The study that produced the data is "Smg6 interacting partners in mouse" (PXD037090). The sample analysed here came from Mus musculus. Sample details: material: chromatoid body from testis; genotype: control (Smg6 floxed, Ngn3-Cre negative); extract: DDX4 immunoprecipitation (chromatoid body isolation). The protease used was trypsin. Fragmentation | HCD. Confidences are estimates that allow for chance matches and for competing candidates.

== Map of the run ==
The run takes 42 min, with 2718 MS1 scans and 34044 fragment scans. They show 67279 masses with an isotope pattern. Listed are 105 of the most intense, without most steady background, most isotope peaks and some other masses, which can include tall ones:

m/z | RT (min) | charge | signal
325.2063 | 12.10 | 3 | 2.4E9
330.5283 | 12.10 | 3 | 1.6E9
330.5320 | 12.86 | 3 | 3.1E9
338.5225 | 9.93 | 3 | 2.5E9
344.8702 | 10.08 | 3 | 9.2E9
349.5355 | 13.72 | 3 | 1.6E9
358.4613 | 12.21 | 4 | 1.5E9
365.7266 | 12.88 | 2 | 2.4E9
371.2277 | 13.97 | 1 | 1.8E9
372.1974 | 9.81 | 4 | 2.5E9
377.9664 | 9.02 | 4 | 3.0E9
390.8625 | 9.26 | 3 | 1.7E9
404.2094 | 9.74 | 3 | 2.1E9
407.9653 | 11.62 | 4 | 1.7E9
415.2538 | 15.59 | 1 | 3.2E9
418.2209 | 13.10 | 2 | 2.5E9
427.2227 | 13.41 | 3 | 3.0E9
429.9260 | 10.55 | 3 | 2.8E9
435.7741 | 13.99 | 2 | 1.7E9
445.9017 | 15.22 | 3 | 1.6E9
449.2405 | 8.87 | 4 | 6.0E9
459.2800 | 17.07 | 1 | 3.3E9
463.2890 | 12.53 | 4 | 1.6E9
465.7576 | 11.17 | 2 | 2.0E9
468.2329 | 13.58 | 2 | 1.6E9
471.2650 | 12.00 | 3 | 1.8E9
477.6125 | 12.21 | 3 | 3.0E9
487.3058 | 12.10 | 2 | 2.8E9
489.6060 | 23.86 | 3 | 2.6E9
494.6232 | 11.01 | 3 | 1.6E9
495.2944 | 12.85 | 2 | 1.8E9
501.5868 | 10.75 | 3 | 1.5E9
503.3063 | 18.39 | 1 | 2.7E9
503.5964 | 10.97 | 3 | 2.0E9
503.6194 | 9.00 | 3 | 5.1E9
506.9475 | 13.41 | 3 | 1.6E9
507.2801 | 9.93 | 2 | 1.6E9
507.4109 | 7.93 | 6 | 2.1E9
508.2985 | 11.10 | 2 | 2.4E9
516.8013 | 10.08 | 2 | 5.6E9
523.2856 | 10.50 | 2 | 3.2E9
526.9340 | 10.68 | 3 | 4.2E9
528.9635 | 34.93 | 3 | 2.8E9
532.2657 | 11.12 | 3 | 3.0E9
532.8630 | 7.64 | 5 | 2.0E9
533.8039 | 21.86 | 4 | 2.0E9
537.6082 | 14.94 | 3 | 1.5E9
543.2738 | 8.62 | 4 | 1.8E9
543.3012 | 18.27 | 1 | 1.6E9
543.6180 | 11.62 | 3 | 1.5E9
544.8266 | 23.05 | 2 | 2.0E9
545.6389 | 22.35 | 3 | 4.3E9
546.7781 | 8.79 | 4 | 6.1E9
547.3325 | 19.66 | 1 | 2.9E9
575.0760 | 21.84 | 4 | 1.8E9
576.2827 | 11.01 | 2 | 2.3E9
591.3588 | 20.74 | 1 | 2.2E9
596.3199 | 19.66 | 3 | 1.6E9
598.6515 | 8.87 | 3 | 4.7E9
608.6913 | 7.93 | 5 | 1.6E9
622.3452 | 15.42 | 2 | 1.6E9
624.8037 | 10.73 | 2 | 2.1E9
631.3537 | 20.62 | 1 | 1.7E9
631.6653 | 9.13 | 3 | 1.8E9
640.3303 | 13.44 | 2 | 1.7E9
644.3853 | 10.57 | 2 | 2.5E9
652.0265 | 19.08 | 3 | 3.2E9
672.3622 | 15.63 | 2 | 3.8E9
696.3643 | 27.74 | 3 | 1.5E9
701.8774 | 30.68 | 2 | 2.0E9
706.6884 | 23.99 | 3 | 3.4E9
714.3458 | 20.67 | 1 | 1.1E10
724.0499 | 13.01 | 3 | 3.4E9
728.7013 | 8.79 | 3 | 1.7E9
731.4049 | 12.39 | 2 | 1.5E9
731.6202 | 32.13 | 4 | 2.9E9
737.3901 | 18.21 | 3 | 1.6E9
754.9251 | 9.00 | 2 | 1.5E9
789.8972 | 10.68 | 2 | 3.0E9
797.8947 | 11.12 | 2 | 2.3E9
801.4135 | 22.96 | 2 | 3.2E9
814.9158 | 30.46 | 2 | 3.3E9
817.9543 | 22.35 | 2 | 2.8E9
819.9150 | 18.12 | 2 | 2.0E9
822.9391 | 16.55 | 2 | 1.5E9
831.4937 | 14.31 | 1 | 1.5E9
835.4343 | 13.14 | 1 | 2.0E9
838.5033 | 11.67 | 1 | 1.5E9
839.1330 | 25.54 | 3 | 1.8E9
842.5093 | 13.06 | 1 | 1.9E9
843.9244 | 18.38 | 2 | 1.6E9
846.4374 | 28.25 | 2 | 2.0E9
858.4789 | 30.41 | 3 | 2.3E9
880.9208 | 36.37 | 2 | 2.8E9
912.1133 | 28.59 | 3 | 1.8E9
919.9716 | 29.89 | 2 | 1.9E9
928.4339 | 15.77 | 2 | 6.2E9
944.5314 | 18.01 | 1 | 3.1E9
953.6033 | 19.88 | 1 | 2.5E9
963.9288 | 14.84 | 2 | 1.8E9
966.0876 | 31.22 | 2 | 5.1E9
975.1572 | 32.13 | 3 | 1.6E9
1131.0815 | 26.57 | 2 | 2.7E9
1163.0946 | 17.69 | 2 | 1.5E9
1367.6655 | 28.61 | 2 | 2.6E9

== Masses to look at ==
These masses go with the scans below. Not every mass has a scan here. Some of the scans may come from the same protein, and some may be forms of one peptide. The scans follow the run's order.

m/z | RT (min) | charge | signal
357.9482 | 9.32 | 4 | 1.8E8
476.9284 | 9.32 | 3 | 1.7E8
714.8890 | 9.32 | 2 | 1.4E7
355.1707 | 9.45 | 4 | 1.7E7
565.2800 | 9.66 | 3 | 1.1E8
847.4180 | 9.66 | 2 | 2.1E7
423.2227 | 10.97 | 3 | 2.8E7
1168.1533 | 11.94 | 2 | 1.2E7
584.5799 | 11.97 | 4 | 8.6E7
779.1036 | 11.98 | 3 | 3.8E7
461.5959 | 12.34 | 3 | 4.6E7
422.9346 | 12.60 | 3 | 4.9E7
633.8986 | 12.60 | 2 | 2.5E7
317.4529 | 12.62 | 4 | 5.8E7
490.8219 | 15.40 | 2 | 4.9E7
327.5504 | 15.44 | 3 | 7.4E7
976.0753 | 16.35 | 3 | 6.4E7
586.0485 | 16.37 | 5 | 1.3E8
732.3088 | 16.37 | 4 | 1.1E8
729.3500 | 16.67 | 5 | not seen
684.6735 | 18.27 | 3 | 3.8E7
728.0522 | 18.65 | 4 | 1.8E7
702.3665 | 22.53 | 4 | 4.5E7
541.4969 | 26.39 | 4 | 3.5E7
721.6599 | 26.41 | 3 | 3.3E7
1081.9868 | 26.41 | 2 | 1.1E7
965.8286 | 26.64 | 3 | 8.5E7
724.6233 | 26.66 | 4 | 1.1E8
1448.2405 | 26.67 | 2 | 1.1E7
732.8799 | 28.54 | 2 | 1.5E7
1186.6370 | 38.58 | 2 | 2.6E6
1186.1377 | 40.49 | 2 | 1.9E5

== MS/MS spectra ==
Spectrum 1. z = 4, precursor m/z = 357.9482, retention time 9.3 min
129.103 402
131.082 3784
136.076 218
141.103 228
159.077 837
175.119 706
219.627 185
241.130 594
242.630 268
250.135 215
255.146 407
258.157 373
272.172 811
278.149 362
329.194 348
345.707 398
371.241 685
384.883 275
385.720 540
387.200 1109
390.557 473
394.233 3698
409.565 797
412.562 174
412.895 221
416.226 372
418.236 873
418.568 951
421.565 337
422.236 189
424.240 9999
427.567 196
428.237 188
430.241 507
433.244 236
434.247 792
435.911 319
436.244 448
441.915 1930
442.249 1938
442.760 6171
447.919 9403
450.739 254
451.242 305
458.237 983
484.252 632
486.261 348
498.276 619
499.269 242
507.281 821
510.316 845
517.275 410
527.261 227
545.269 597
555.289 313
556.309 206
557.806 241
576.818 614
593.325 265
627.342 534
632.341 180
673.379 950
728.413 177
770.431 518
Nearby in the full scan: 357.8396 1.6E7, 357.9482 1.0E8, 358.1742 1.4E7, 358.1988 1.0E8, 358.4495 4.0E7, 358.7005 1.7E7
Best hit: SATREPPYRVPR
How sure: 0.99
Other candidates: none found
What each peak is:
a2: 131.082
immonium Y: 136.076
b2: 159.077
y1: 175.119
y2-NH3: 255.146
TR internal: 258.157
y2: 272.172
ATR internal: 329.194
y5²⁺: 345.707
y3: 371.241
y6-NH3²⁺: 385.720
TRE internal: 387.200
y9³⁺: 390.557
y6²⁺: 394.233
b4: 416.226
y10³⁺: 424.240
y7-NH3²⁺: 434.247
y7²⁺: 442.760
y11³⁺: 447.919
ATRE internal: 458.237
TREP internal: 484.252
y8-H2O²⁺: 498.276
y8²⁺: 507.281
y4-NH3: 510.316
a5: 517.275
b5-H2O: 527.261
b5: 545.269
y9-NH3²⁺: 576.818
y10-NH3²⁺: 627.342
y5-NH3: 673.379
y6-NH3: 770.431

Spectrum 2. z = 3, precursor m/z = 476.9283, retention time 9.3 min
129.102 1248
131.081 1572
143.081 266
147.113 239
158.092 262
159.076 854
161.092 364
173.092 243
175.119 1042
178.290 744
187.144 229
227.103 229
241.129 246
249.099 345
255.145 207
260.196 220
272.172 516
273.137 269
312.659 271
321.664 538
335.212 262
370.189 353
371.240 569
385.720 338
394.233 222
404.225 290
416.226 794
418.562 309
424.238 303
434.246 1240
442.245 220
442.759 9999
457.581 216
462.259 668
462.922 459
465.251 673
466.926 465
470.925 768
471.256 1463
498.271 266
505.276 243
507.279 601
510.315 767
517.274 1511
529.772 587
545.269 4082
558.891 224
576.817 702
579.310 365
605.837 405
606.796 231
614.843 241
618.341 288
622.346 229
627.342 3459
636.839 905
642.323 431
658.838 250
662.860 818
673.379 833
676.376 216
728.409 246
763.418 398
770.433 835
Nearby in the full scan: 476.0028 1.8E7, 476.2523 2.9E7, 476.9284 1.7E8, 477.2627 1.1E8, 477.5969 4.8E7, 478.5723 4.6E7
Same neutral mass as scan 1, in a different charge state and at about the same time. Shared peaks include that scan's b5, y1, y2, y3, y6²⁺, y7²⁺, y8²⁺ and y10³⁺.
Best hit: SATREPPYRVPR
How sure: 0.99
Other candidates: none found
What each peak is:
a2: 131.081
y1-NH3: 158.092
b2: 159.076
AT internal: 173.092
y1: 175.119
EP internal: 227.103
y2-NH3: 255.145
y2: 272.172
b5²⁺: 273.137
b6-H2O²⁺: 312.659
b6²⁺: 321.664
b7²⁺: 370.189
y3: 371.240
y6-NH3²⁺: 385.720
y6²⁺: 394.233
b4: 416.226
y10³⁺: 424.238
y7-NH3²⁺: 434.246
y7²⁺: 442.759
prec-H2O³⁺: 470.925
prec-NH3³⁺: 471.256
y8-H2O²⁺: 498.271
y8²⁺: 507.279
y4-NH3: 510.315
a5: 517.274
b9²⁺: 529.772
b5: 545.269
y9-NH3²⁺: 576.817
b10²⁺: 579.310
y10-NH3²⁺: 627.342
b6: 642.323
y11-NH3²⁺: 662.860
y5-NH3: 673.379
y6-NH3: 770.433

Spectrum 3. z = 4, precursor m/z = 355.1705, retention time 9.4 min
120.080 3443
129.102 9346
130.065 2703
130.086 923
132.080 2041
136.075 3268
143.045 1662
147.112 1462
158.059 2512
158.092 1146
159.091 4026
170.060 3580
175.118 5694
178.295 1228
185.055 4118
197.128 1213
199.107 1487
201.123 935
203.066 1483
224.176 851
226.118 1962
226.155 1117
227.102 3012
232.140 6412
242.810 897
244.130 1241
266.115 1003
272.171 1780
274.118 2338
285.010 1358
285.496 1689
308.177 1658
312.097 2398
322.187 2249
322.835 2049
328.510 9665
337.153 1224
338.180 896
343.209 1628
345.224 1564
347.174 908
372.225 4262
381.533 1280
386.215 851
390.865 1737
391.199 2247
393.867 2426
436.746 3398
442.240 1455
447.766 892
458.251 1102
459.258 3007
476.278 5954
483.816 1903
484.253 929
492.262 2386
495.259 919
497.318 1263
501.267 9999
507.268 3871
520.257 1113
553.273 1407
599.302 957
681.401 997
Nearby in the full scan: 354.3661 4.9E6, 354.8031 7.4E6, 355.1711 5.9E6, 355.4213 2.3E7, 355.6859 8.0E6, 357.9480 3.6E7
Best hit: DDWEEKRHFR
How sure: 0.99
Other candidates: none found
What each peak is:
immonium F: 120.080
y1-NH3: 158.092
immonium W: 159.091
y1: 175.118
a2: 203.066
y4²⁺: 308.177
y2: 322.187
y5²⁺: 372.225
y6²⁺: 436.746
y7-H2O²⁺: 492.262
y7²⁺: 501.267

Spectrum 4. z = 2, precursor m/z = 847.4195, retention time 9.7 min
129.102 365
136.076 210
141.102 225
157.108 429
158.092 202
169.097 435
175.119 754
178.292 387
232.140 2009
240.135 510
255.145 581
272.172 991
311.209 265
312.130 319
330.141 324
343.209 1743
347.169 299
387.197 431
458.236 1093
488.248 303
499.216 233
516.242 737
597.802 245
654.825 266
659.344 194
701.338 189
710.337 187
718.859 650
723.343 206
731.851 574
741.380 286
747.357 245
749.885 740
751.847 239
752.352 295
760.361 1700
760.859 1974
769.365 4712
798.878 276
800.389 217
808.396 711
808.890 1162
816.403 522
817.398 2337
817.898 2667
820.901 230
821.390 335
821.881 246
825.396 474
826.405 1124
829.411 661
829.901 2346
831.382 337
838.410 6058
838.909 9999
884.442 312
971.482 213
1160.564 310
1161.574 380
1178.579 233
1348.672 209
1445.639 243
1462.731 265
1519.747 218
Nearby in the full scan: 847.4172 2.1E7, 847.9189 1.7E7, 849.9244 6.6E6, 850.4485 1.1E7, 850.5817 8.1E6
Best hit: RTEEGPTLSYGRDGR
How sure: 0.99
Other candidates: none found
What each peak is:
immonium Y: 136.076
y1-H2O: 157.108
y1-NH3: 158.092
y1: 175.119
y2: 232.140
y3-NH3: 330.141
y3: 347.169
b3: 387.197
a4: 488.248
b4-NH3: 499.216
b4: 516.242
y13-NH3²⁺: 710.337
y6: 723.343
b13²⁺: 731.851
b14-NH3²⁺: 751.847
b14-NH3²⁺+i: 752.352
b14²⁺: 760.361
y14-NH3²⁺: 760.859
y14²⁺: 769.365
prec-H2O²⁺: 838.410
prec-NH3²⁺: 838.909
b8: 884.442
b9: 971.482
y11-H2O: 1160.564
y11-NH3: 1161.574
y11: 1178.579

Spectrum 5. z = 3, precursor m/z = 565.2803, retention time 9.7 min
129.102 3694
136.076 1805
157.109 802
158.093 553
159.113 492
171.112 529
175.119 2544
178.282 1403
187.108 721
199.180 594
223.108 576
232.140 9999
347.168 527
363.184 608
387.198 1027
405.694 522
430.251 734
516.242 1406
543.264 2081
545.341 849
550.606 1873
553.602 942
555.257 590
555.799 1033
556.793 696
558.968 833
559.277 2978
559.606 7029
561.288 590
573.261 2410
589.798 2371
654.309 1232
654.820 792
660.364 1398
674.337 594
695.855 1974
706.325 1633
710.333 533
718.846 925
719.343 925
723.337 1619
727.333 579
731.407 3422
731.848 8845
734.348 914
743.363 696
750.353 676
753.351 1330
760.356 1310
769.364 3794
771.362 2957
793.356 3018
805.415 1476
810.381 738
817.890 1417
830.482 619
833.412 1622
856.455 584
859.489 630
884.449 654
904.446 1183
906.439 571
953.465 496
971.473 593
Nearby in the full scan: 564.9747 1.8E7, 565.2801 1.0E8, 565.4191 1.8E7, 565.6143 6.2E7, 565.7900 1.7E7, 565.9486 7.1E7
Same neutral mass as scan 4, at another charge and at about the same time. Shared peaks include scan 4's b8, b9, b13²⁺, b14²⁺, y1, y2, y3 and y14²⁺.
Best hit: RTEEGPTLSYGRDGR
How sure: 0.99
Other candidates: none found
What each peak is:
immonium Y: 136.076
y1-H2O: 157.109
y1-NH3: 158.093
y1: 175.119
y2: 232.140
y3: 347.168
b3: 387.198
y7²⁺: 405.694
b4: 516.242
y5-NH3: 543.264
b5-H2O: 555.257
prec-H2O³⁺: 559.277
prec-NH3³⁺: 559.606
y10²⁺: 561.288
b5: 573.261
y11²⁺: 589.798
y12²⁺: 654.309
b12²⁺: 674.337
y6-NH3: 706.325
y13-NH3²⁺: 710.333
y13²⁺: 718.846
y13²⁺+i: 719.343
b13-NH3²⁺: 723.337
b13²⁺: 731.848
a7: 743.363
b7-H2O: 753.351
b14²⁺: 760.356
y14²⁺: 769.364
b7: 771.362
y7-NH3: 793.356
y7: 810.381
a8: 856.455
b8: 884.449
y8-NH3: 906.439
b9-H2O: 953.465
b9: 971.473

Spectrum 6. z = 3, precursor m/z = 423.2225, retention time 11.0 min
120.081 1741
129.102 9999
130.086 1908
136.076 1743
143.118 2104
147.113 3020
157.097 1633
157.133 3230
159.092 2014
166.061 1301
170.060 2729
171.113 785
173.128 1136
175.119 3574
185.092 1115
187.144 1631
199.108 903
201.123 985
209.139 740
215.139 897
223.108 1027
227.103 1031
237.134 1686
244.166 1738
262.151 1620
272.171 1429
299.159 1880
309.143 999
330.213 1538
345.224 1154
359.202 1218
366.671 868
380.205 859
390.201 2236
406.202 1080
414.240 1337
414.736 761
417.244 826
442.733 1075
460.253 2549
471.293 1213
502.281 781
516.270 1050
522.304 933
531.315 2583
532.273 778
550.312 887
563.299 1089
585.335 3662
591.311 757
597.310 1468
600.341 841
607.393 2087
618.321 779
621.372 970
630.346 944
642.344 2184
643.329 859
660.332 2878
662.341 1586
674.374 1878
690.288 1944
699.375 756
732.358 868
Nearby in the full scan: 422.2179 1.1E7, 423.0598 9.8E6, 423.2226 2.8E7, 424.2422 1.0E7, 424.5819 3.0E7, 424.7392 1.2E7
Best hit: VHFSSIHDAVR
How sure: 0.99
Other candidates: none found
What each peak is:
immonium F: 120.081
y1: 175.119
a2: 209.139
b2: 237.134
y5²⁺: 299.159
y3: 345.224
y10³⁺: 390.201
y8²⁺: 442.733
y4: 460.253
y9²⁺: 516.270
y5: 597.310

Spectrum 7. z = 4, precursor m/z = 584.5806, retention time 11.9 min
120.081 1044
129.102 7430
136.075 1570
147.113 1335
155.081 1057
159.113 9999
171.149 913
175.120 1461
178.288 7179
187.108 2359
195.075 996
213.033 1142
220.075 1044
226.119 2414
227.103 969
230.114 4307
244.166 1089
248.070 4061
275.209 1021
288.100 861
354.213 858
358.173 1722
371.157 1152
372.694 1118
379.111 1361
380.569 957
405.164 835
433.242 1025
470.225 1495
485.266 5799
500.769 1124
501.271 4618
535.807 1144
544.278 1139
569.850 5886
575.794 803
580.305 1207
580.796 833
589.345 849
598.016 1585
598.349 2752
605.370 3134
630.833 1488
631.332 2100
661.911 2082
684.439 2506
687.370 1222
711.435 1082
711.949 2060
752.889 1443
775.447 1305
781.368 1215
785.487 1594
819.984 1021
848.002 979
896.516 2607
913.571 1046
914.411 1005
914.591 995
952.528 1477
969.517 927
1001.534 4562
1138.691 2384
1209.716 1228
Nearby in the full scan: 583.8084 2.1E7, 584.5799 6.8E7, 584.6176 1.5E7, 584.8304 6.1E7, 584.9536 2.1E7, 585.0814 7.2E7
Best hit: SVTQQPGSEVIAPQKTPAQLKK
How sure: 0.99
Other candidates: none found
What each peak is:
y1-H2O: 129.102
y1: 147.113
a2: 159.113
b2: 187.108
y2: 275.209
PQK internal: 354.213
TQQ internal: 358.173
PGSE internal: 371.157
PGSEV internal: 470.225
b5: 544.278
y10²⁺: 569.850
y17³⁺: 598.016
y17³⁺+i: 598.349
y11²⁺: 605.370
y12²⁺: 661.911
y6: 684.439
y13²⁺: 711.435
y7: 785.487
y16²⁺: 848.002
y17²⁺: 896.516
y8: 913.571
b9: 914.411
y10: 1138.691
y11: 1209.716

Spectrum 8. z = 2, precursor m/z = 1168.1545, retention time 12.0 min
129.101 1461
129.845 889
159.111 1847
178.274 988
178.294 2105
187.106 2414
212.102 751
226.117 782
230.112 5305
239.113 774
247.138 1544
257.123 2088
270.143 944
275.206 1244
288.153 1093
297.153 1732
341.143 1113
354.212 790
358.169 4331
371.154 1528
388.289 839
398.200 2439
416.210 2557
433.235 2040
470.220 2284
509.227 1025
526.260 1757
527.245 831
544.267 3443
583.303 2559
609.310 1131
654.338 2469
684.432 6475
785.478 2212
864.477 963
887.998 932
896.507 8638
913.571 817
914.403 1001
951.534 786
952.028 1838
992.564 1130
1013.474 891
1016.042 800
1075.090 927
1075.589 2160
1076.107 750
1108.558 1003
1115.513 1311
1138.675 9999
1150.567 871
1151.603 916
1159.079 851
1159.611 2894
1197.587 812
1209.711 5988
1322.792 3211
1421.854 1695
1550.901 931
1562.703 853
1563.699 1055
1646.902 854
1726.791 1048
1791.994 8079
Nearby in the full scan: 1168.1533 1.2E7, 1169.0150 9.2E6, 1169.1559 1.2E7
Same neutral mass as scan 7, at another charge and at about the same time. Recurring here: that scan's b9, y2, y6, y7, y8, y10, y11 and y17²⁺.
Best hit: SVTQQPGSEVIAPQKTPAQLKK
How sure: 0.99
Other candidates: none found
What each peak is:
y1-H2O: 129.101
a2: 159.111
b2: 187.106
TQ-H2O internal: 212.102
QP internal: 226.117
TQ internal: 230.112
QQ internal: 257.123
b3-H2O: 270.143
y2: 275.206
b3: 288.153
APQ internal: 297.153
PQK internal: 354.212
TQQ internal: 358.169
PGSE internal: 371.154
y3: 388.289
b4-H2O: 398.200
b4: 416.210
PGSEV internal: 470.220
b5-H2O: 526.260
b5-NH3: 527.245
b5: 544.267
PGSEVI internal: 583.303
y6: 684.432
y7: 785.478
y17-NH3²⁺: 887.998
y17²⁺: 896.507
y8: 913.571
b9: 914.403
y18-H2O²⁺: 951.534
y18-NH3²⁺: 952.028
b10: 1013.474
y19-NH3²⁺: 1016.042
y20²⁺: 1075.090
y20²⁺+i: 1075.589
b11-H2O: 1108.558
y10: 1138.675
prec-NH3²⁺: 1159.611
b12: 1197.587
y11: 1209.711
y12: 1322.792
y13: 1421.854
y14: 1550.901
y17: 1791.994

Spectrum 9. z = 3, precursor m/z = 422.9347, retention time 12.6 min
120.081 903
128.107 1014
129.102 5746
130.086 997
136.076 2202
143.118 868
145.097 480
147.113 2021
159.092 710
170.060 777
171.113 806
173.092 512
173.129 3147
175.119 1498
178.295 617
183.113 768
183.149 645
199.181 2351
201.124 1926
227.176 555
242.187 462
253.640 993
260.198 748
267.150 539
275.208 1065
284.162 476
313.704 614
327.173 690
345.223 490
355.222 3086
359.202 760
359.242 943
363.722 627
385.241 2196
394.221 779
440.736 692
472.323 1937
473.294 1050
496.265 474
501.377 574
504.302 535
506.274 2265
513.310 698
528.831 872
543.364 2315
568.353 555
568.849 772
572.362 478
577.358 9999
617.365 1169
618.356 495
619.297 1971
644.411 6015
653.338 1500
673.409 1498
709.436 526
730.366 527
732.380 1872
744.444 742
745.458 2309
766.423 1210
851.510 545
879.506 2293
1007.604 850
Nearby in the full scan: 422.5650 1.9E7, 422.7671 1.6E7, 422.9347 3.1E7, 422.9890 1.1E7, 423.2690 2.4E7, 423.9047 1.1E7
Best hit: IPNRGIDLLKK
How sure: 0.98
Other candidates: none found
What each peak is:
y1-H2O: 129.102
y1-NH3: 130.086
y1: 147.113
a2: 183.149
y2: 275.208
y7-NH3²⁺: 385.241
y4: 501.377
y9²⁺: 528.831
y10-H2O²⁺: 568.353
y10-NH3²⁺: 568.849
y10²⁺: 577.358
PNRGID internal: 653.338
b7: 766.423
a8: 851.510
b8: 879.506

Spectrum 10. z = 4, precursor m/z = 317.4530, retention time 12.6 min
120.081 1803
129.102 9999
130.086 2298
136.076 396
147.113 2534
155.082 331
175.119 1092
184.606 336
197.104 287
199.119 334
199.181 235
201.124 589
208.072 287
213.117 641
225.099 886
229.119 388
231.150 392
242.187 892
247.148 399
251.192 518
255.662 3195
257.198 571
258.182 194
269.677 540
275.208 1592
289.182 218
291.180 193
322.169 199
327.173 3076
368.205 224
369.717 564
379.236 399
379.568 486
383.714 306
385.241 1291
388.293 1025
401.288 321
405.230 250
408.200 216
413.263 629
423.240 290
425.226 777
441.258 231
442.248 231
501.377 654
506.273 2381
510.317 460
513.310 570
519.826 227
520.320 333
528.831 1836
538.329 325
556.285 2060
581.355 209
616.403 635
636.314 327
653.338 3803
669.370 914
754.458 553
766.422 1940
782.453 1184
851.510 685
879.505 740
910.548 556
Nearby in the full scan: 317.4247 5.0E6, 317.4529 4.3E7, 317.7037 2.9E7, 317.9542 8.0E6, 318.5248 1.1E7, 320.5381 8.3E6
Same neutral mass as scan 9, in a different charge state and at about the same time. Recurring here: that scan's b7, b8, y1, y2, y4 and y9²⁺.
Best hit: IPNRGIDLLKK
How sure: 0.99
Other candidates: none found
What each peak is:
y1-H2O: 129.102
y1-NH3: 130.086
y1: 147.113
y4²⁺: 251.192
y2-H2O: 257.198
y2-NH3: 258.182
y2: 275.208
y10⁴⁺: 289.182
PNR internal: 368.205
b7²⁺: 383.714
y10³⁺: 385.241
y3: 388.293
PNRG internal: 425.226
NRGI internal: 441.258
y4: 501.377
y9-H2O²⁺: 519.826
y9-NH3²⁺: 520.320
y9²⁺: 528.831
y5: 616.403
PNRGID internal: 653.338
b7: 766.422
a8: 851.510
b8: 879.505

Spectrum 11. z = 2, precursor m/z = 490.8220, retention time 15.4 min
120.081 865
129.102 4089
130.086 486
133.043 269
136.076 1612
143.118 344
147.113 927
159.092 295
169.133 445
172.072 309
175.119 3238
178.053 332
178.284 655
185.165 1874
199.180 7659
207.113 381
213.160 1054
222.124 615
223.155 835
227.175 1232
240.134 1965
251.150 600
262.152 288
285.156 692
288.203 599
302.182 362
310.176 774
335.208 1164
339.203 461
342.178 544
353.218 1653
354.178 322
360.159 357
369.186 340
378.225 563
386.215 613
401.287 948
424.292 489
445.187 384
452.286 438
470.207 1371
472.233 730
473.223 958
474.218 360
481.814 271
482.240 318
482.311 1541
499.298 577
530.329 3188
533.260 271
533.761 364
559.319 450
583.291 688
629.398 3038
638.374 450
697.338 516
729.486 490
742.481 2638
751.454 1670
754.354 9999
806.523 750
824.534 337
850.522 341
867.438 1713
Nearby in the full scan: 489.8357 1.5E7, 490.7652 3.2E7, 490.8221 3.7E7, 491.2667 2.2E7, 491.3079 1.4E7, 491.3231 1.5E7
Best hit: LVLRIPNR
How sure: 0.95
Other candidates: none found
What each peak is:
y1: 175.119
a2: 185.165
b2: 213.160
y3-NH3: 369.186
y3: 386.215
prec-H2O²⁺: 481.814
prec-NH3²⁺: 482.311
y4: 499.298
y5-NH3: 638.374
y6-NH3: 751.454
b7: 806.523
y7-NH3: 850.522

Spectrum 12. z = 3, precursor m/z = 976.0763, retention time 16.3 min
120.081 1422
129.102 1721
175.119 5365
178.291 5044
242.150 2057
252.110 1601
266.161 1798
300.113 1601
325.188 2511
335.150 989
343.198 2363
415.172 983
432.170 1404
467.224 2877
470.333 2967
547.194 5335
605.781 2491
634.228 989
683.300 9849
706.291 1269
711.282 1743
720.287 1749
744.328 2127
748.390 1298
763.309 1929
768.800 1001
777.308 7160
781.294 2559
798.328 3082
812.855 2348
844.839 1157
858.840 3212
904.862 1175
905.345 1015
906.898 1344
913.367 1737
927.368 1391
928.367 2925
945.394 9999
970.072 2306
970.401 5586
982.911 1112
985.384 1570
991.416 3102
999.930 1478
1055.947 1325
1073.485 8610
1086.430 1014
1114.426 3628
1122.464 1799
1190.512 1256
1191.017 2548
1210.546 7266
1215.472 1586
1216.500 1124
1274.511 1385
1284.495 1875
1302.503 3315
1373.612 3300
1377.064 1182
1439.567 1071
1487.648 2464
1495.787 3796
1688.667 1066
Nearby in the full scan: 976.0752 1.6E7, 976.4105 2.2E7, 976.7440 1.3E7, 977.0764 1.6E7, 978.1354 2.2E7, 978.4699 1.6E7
Best hit: C(cam)RDDSFFGETSHNYHKFDSEYER
How sure: 0.99
Other candidates: none found
What each peak is:
immonium F: 120.081
y1: 175.119
HN internal: 252.110
HK internal: 266.161
b2-NH3: 300.113
HNY internal: 415.172
b3: 432.170
y3: 467.224
b4: 547.194
y9²⁺: 605.781
b5: 634.228
y5: 683.300
b12-H2O²⁺: 711.282
b12²⁺: 720.287
y11²⁺: 744.328
b13-NH3²⁺: 768.800
b13²⁺: 777.308
b6: 781.294
y6: 798.328
y12²⁺: 812.855
b14²⁺: 858.840
y14²⁺: 906.898
b15²⁺: 927.368
b7: 928.367
y7: 945.394
prec-H2O³⁺: 970.072
prec-NH3³⁺: 970.401
b16-NH3²⁺: 982.911
b8: 985.384
b16²⁺: 991.416
y16²⁺: 999.930
b17-H2O²⁺: 1055.947
y8: 1073.485
a9: 1086.430
b9: 1114.426
b18²⁺: 1122.464
y19²⁺: 1190.512
y19²⁺+i: 1191.017
y9: 1210.546
b10: 1215.472
a11: 1274.511
b11-H2O: 1284.495
b11: 1302.503
y10: 1373.612
b12: 1439.567
y11: 1487.648

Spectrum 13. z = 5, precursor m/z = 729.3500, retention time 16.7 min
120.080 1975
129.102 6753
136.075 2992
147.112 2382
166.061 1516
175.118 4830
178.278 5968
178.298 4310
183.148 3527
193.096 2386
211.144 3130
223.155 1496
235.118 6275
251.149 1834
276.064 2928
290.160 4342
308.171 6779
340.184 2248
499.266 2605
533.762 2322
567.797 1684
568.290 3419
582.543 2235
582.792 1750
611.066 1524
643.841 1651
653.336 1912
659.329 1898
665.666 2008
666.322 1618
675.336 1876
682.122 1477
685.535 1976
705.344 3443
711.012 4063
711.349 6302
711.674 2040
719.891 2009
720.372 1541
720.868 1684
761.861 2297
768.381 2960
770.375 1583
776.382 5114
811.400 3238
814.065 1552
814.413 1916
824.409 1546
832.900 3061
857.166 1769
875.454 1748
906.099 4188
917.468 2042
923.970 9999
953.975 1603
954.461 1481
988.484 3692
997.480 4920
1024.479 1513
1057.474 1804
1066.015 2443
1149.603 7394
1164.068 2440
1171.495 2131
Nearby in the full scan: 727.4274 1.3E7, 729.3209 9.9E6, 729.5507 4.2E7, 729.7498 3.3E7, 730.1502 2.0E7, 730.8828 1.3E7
Best hit: GYPHLC(cam)SIC(cam)DLPVHSNKEWSQHINGASHSRR
How sure: 0.90
Other candidates: none found
What each peak is:
immonium Y: 136.075
y1: 175.118
a2: 193.096
y9²⁺: 499.266
y10²⁺: 567.797
b5: 568.290
y12²⁺: 675.336
y18³⁺: 711.012
y18³⁺+i: 711.349
y13²⁺: 768.381
y20³⁺: 776.382
y14²⁺: 832.900
y16²⁺: 953.975
y17-H2O²⁺: 988.484
y17²⁺: 997.480
y18²⁺: 1066.015
y20²⁺: 1164.068

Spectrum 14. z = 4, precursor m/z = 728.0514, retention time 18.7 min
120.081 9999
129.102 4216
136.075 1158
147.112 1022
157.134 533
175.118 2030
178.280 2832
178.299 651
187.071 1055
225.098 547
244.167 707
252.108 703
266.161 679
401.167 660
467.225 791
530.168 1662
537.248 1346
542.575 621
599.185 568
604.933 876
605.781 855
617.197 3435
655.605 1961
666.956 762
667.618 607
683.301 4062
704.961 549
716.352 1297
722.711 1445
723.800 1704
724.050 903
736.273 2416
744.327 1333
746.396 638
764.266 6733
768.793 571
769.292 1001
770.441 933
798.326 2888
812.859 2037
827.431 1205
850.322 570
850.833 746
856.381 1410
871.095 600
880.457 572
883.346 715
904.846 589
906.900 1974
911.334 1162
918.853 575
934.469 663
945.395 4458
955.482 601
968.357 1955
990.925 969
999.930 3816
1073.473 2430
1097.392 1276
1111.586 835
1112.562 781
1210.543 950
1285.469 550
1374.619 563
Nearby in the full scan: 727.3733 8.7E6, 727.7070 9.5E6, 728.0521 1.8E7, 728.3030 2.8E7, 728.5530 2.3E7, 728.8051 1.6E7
Against scan 12, this peptide measures about 17.03 Da lighter. Recurring here: scan 12's y7, y8, y9, y9²⁺, y11²⁺, y12²⁺, y14²⁺ and y16²⁺. Shifted by that mass: that scan's b4 to 530.168, b5 to 617.197, b6 to 764.266, b7 to 911.334, b8 to 968.357.
Best hit: C(pyrocam)RDDSFFGETSHNYHKFDSEYER
How sure: 0.70
Other candidates: none found
What each peak is:
immonium F: 120.081
immonium Y: 136.075
y1: 175.118
GE internal: 187.071
SH internal: 225.098
HN internal: 252.108
HK internal: 266.161
y3: 467.225
b4: 530.168
y8²⁺: 537.248
b5-H2O: 599.185
y14³⁺: 604.933
y9²⁺: 605.781
b5: 617.197
b16³⁺: 655.605
y16³⁺: 666.956
y5: 683.301
prec-NH3⁴⁺: 723.800
prec-NH3⁴⁺+i: 724.050
a6: 736.273
y11²⁺: 744.327
b6: 764.266
b13²⁺: 768.793
b13²⁺+i: 769.292
y6: 798.326
y12²⁺: 812.859
b14²⁺: 850.322
y13²⁺: 856.381
y14²⁺: 906.900
b7: 911.334
b15²⁺: 918.853
y7: 945.395
b8: 968.357
y16-H2O²⁺: 990.925
y16²⁺: 999.930
y8: 1073.473
b9: 1097.392
y9: 1210.543
b11: 1285.469

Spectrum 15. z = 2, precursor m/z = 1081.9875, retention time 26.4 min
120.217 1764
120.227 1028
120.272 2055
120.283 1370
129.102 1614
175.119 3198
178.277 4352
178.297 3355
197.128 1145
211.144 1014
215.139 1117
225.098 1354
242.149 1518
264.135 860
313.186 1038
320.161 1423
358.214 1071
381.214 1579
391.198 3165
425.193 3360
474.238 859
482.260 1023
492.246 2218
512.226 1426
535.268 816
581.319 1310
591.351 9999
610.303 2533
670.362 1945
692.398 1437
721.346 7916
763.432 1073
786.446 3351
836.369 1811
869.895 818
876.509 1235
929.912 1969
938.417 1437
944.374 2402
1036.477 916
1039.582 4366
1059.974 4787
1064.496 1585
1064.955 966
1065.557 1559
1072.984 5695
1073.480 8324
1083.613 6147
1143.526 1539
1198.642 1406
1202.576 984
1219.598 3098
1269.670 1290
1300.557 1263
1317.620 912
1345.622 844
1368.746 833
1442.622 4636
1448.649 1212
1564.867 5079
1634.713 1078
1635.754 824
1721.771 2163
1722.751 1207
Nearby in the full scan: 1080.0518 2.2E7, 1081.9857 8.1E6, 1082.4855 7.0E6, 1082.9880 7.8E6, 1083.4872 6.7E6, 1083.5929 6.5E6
Best hit: TWHSWMDNIRDWC(cam)ISR
How sure: 0.99
Other candidates: none found
What each peak is:
y1: 175.119
y3-NH3: 358.214
b3: 425.193
b4: 512.226
y4: 535.268
y9²⁺: 610.303
y5: 721.346
y6: 836.369
y13²⁺: 869.895
y14-NH3²⁺: 929.912
y14²⁺: 938.417
b7: 944.374
prec-H2O²⁺: 1072.984
prec-NH3²⁺: 1073.480
y9-NH3: 1202.576
y9: 1219.598
y10-NH3: 1317.620
b11: 1442.622
y11-NH3: 1448.649
y12-NH3: 1634.713
y13-NH3: 1721.771

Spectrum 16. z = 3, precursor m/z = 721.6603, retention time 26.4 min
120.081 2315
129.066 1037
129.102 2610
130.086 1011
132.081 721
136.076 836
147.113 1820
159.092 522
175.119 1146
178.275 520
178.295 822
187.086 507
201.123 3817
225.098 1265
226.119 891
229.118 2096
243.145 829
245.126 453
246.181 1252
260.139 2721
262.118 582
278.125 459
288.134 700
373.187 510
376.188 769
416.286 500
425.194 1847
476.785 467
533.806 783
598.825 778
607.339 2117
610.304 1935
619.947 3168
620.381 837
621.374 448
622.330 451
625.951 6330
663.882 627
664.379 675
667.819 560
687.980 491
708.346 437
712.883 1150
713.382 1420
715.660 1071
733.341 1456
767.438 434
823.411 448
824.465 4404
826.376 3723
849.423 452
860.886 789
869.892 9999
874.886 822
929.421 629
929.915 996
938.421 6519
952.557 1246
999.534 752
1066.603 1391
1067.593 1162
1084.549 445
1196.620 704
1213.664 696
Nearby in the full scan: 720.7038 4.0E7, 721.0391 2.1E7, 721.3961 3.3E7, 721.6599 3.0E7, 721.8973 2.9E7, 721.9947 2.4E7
The same neutral mass as scan 15, in a different charge state and at about the same time. Recurring here: scan 15's b3, y1, y9²⁺, y13²⁺ and y14²⁺.
Best hit: TWHSWMDNIRDWC(cam)ISR
How sure: 0.90
Other candidates: none found
What each peak is:
immonium W: 159.092
y1: 175.119
y2-NH3: 245.126
a2: 260.139
b2: 288.134
b3: 425.194
y9²⁺: 610.304
y14³⁺: 625.951
y10²⁺: 667.819
y15³⁺: 687.980
prec-H2O³⁺: 715.660
y11²⁺: 733.341
y12²⁺: 826.376
y13-H2O²⁺: 860.886
y13²⁺: 869.892
y14-H2O²⁺: 929.421
y14-NH3²⁺: 929.915
y14²⁺: 938.421

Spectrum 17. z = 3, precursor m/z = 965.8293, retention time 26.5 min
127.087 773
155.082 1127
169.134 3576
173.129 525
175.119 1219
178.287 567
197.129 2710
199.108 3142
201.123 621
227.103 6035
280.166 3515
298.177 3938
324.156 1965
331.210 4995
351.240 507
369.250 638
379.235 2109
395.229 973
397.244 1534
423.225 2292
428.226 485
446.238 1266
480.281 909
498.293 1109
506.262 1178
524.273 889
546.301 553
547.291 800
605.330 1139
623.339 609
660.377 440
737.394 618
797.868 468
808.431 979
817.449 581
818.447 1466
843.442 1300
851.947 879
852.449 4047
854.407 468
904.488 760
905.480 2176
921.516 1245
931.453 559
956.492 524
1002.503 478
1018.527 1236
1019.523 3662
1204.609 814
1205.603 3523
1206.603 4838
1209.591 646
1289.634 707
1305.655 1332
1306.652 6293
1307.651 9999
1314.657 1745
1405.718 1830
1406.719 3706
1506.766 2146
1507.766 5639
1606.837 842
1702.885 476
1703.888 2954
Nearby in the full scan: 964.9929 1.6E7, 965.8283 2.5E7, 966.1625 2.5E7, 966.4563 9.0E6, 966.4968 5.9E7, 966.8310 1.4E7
Best hit: GPLPLSSQHRGDTDQASNILASFGLSAR
How sure: 0.90
Other candidates: none found
What each peak is:
a2: 127.087
b2: 155.082
y1: 175.119
y7: 737.394
y8: 808.431
y9-NH3: 904.488
y9: 921.516
y23²⁺: 1209.591
y25-H2O²⁺: 1305.655
y25²⁺: 1314.657

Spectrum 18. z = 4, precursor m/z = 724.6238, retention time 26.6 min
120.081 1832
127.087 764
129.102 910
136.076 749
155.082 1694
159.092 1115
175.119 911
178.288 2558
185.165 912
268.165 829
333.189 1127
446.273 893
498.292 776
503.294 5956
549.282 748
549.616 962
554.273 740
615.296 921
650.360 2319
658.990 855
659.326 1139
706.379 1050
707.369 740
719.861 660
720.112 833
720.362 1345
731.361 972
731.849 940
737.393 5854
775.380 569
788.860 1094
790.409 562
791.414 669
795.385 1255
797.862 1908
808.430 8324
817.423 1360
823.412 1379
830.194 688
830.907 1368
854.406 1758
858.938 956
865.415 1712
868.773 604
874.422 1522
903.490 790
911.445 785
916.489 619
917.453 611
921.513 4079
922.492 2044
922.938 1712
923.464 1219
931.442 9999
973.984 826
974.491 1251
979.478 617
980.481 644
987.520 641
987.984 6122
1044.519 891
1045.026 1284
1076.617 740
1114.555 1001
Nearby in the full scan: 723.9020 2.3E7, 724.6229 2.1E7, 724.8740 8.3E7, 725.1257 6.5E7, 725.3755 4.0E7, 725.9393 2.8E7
Same neutral mass as scan 17, in a different charge state and at about the same time. The peaks in common include scan 17's b2, y1, y7, y8 and y9.
Best hit: GPLPLSSQHRGDTDQASNILASFGLSAR
How sure: 0.99
Other candidates: none found
What each peak is:
immonium F: 120.081
a2: 127.087
b2: 155.082
y1: 175.119
b3: 268.165
y3: 333.189
y4: 446.273
y5: 503.294
b16³⁺: 554.273
y6: 650.360
b19³⁺: 658.990
b19³⁺+i: 659.326
prec-H2O⁴⁺: 720.112
b21³⁺: 720.362
b14²⁺: 731.361
y7: 737.393
b15²⁺: 795.385
y8: 808.430
b16²⁺: 830.907
b17-H2O²⁺: 865.415
b17²⁺: 874.422
y9: 921.513
b18-NH3²⁺: 922.938
b18²⁺: 931.442
b19-NH3²⁺: 979.478
b19²⁺: 987.984
b20²⁺: 1044.519
b20²⁺+i: 1045.026
b22-H2O²⁺: 1114.555

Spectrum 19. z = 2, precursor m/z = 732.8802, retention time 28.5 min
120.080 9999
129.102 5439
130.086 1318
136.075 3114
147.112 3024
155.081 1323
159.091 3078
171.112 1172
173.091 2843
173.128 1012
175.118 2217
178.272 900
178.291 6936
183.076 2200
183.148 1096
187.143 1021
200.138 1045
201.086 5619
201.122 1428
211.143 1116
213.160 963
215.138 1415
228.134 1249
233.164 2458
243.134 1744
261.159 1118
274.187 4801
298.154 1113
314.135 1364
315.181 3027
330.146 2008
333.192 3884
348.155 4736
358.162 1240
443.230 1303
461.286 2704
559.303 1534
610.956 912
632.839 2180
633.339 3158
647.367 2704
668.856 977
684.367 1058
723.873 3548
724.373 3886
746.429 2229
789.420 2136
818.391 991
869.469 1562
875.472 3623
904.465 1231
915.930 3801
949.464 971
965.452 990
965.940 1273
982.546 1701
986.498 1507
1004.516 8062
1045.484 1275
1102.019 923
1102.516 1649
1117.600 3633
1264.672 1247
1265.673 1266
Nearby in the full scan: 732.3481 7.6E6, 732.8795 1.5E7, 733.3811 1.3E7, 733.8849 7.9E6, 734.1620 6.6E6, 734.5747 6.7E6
Best hit: EAFLEEVWKWK
How sure: 0.99
Other candidates: none found
What each peak is:
immonium F: 120.080
y1-H2O: 129.102
y1-NH3: 130.086
y1: 147.112
immonium W: 159.091
a2: 173.091
b2-H2O: 183.076
b2: 201.086
LE-CO internal: 215.138
FL-CO internal: 233.164
LE internal: 243.134
FL internal: 261.159
y2-H2O: 315.181
b3-H2O: 330.146
y2: 333.192
b3: 348.155
EEV internal: 358.162
b4-H2O: 443.230
y3: 461.286
y8²⁺: 559.303
y9²⁺: 632.839
y9²⁺+i: 633.339
y4: 647.367
prec-H2O²⁺: 723.873
prec-H2O²⁺+i: 724.373
y5: 746.429
b7: 818.391
y6: 875.472
y7-H2O: 986.498
y7: 1004.516
y8: 1117.600
y9: 1264.672
y9+i: 1265.673

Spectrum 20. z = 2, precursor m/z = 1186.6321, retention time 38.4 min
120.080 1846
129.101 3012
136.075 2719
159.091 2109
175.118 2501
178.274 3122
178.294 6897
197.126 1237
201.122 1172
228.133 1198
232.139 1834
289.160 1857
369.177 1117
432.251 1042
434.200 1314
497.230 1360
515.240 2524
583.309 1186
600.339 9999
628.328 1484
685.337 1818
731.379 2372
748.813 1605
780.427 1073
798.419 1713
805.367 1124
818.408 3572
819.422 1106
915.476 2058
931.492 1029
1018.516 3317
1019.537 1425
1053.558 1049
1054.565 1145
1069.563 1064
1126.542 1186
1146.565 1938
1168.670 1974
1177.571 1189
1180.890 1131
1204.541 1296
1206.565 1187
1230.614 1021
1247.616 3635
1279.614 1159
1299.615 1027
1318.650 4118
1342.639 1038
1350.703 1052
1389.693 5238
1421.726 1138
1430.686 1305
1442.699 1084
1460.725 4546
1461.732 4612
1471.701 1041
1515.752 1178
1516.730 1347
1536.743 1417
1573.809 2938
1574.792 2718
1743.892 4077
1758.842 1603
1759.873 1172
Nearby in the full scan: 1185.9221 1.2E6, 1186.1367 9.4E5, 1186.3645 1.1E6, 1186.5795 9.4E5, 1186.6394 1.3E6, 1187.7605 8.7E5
Best hit: DLSAAGIGLLAAATQSLSMPASLGR picked at isotope +1
How sure: 0.75
Other candidates: none found
What each peak is:
y1: 175.118
a2: 201.122
GIG internal: 228.133
y2: 232.139
b4-H2O: 369.177
y4: 432.251
b6-H2O: 497.230
b6: 515.240
y6-NH3: 583.309
y6: 600.339
b7: 628.328
b8: 685.337
y7: 731.379
b9-H2O: 780.427
b9: 798.419
y8: 818.408
y9: 931.492
y10: 1018.516
y22-H2O²⁺: 1019.537
y11: 1146.565
y12-NH3: 1230.614
y12: 1247.616
y13: 1318.650
y14: 1389.693
y15-H2O: 1442.699
y15: 1460.725
y15+i: 1461.732
y16: 1573.809
y18: 1743.892

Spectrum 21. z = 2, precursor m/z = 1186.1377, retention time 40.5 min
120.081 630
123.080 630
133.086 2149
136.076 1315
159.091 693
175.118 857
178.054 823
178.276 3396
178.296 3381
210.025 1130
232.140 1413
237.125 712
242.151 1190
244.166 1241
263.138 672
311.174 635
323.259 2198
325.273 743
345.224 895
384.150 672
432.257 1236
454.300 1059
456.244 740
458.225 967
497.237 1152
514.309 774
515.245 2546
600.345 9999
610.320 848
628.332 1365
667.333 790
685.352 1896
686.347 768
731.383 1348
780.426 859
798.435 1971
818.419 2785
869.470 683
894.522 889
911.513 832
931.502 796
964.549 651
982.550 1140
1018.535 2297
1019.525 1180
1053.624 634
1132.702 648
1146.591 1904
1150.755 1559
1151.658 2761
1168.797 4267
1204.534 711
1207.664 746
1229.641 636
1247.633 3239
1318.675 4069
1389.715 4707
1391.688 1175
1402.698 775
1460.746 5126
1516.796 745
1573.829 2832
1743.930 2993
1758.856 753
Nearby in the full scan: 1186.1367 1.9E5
Best hit: DLSAAGIGLLAAATQSLSMPASLGR
How sure: 0.99
Other candidates: none found
What each peak is:
y1: 175.118
y2: 232.140
AGI internal: 242.151
y3: 345.224
y4: 432.257
b5: 458.225
b6-H2O: 497.237
b6: 515.245
y6: 600.345
b7-H2O: 610.320
b7: 628.332
b8-H2O: 667.333
b8: 685.352
y14-H2O²⁺: 686.347
y7: 731.383
b9-H2O: 780.426
b9: 798.435
y8: 818.419
b10: 911.513
y9: 931.502
b11-H2O: 964.549
b11: 982.550
y10: 1018.535
y11: 1146.591
b14-H2O: 1207.664
y12-H2O: 1229.641
y12: 1247.633
y13: 1318.675
y14: 1389.715
y15: 1460.746
y16: 1573.829
y18: 1743.930

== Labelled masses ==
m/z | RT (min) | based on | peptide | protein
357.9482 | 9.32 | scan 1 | SATREPPYRVPR | Matr3
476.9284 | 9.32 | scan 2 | SATREPPYRVPR | Matr3
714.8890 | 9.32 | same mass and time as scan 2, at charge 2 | SATREPPYRVPR | Matr3
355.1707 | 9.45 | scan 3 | DDWEEKRHFR | Matr3
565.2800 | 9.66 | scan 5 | RTEEGPTLSYGRDGR | Matr3
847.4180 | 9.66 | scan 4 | RTEEGPTLSYGRDGR | Matr3
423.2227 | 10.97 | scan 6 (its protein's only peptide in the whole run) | VHFSSIHDAVR | Ankrd42 (rests on one peptide)
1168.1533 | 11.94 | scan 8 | SVTQQPGSEVIAPQKTPAQLKK | Vars1
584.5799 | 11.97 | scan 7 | SVTQQPGSEVIAPQKTPAQLKK | Vars1
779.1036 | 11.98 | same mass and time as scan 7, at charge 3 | SVTQQPGSEVIAPQKTPAQLKK | Vars1
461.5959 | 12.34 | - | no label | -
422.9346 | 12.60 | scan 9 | IPNRGIDLLKK | Matr3
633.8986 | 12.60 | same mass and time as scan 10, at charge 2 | IPNRGIDLLKK | Matr3
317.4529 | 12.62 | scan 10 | IPNRGIDLLKK | Matr3
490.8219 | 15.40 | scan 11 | LVLRIPNR | Matr3
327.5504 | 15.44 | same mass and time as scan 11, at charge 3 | LVLRIPNR | Matr3
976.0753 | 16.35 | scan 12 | C(cam)RDDSFFGETSHNYHKFDSEYER | Matr3
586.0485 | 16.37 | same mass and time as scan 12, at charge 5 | C(cam)RDDSFFGETSHNYHKFDSEYER | Matr3
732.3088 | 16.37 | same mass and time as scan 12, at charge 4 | C(cam)RDDSFFGETSHNYHKFDSEYER | Matr3
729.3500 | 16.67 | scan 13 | GYPHLC(cam)SIC(cam)DLPVHSNKEWSQHINGASHSRR | Matr3
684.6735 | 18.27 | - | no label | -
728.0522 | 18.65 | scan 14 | C(pyrocam)RDDSFFGETSHNYHKFDSEYER (uncertain) | Matr3, if the peptide is right
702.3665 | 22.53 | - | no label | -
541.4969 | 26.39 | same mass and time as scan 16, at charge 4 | TWHSWMDNIRDWC(cam)ISR | Vars1
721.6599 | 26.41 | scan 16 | TWHSWMDNIRDWC(cam)ISR | Vars1
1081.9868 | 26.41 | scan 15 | TWHSWMDNIRDWC(cam)ISR | Vars1
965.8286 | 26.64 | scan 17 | GPLPLSSQHRGDTDQASNILASFGLSAR | Matr3
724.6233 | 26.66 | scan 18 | GPLPLSSQHRGDTDQASNILASFGLSAR | Matr3
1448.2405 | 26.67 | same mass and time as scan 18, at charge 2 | GPLPLSSQHRGDTDQASNILASFGLSAR | Matr3
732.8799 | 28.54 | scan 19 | EAFLEEVWKWK | Vars1
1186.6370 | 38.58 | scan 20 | DLSAAGIGLLAAATQSLSMPASLGR picked at isotope +1 (uncertain) | Matr3, if the peptide is right
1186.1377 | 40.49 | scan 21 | DLSAAGIGLLAAATQSLSMPASLGR | Matr3

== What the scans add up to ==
- Scans 1, 2, 3, 4, 5, 9, 10, 11, 12, 13, 17, 18 and 21: 9 peptides of Matrin-3 (Matr3, Q8K310). These scans cover residues 20-44, 93-120, 149-185, 230-252, 288-318 and 575-589 of its 846 residues. Scans 14 and 20 may belong here too.
- Scans 7, 8, 15, 16 and 19: 3 peptides of Valine--tRNA ligase (Vars1, Q9Z1Q9). These scans cover residues 215-236, 409-419 and 707-722 of its 1263 residues.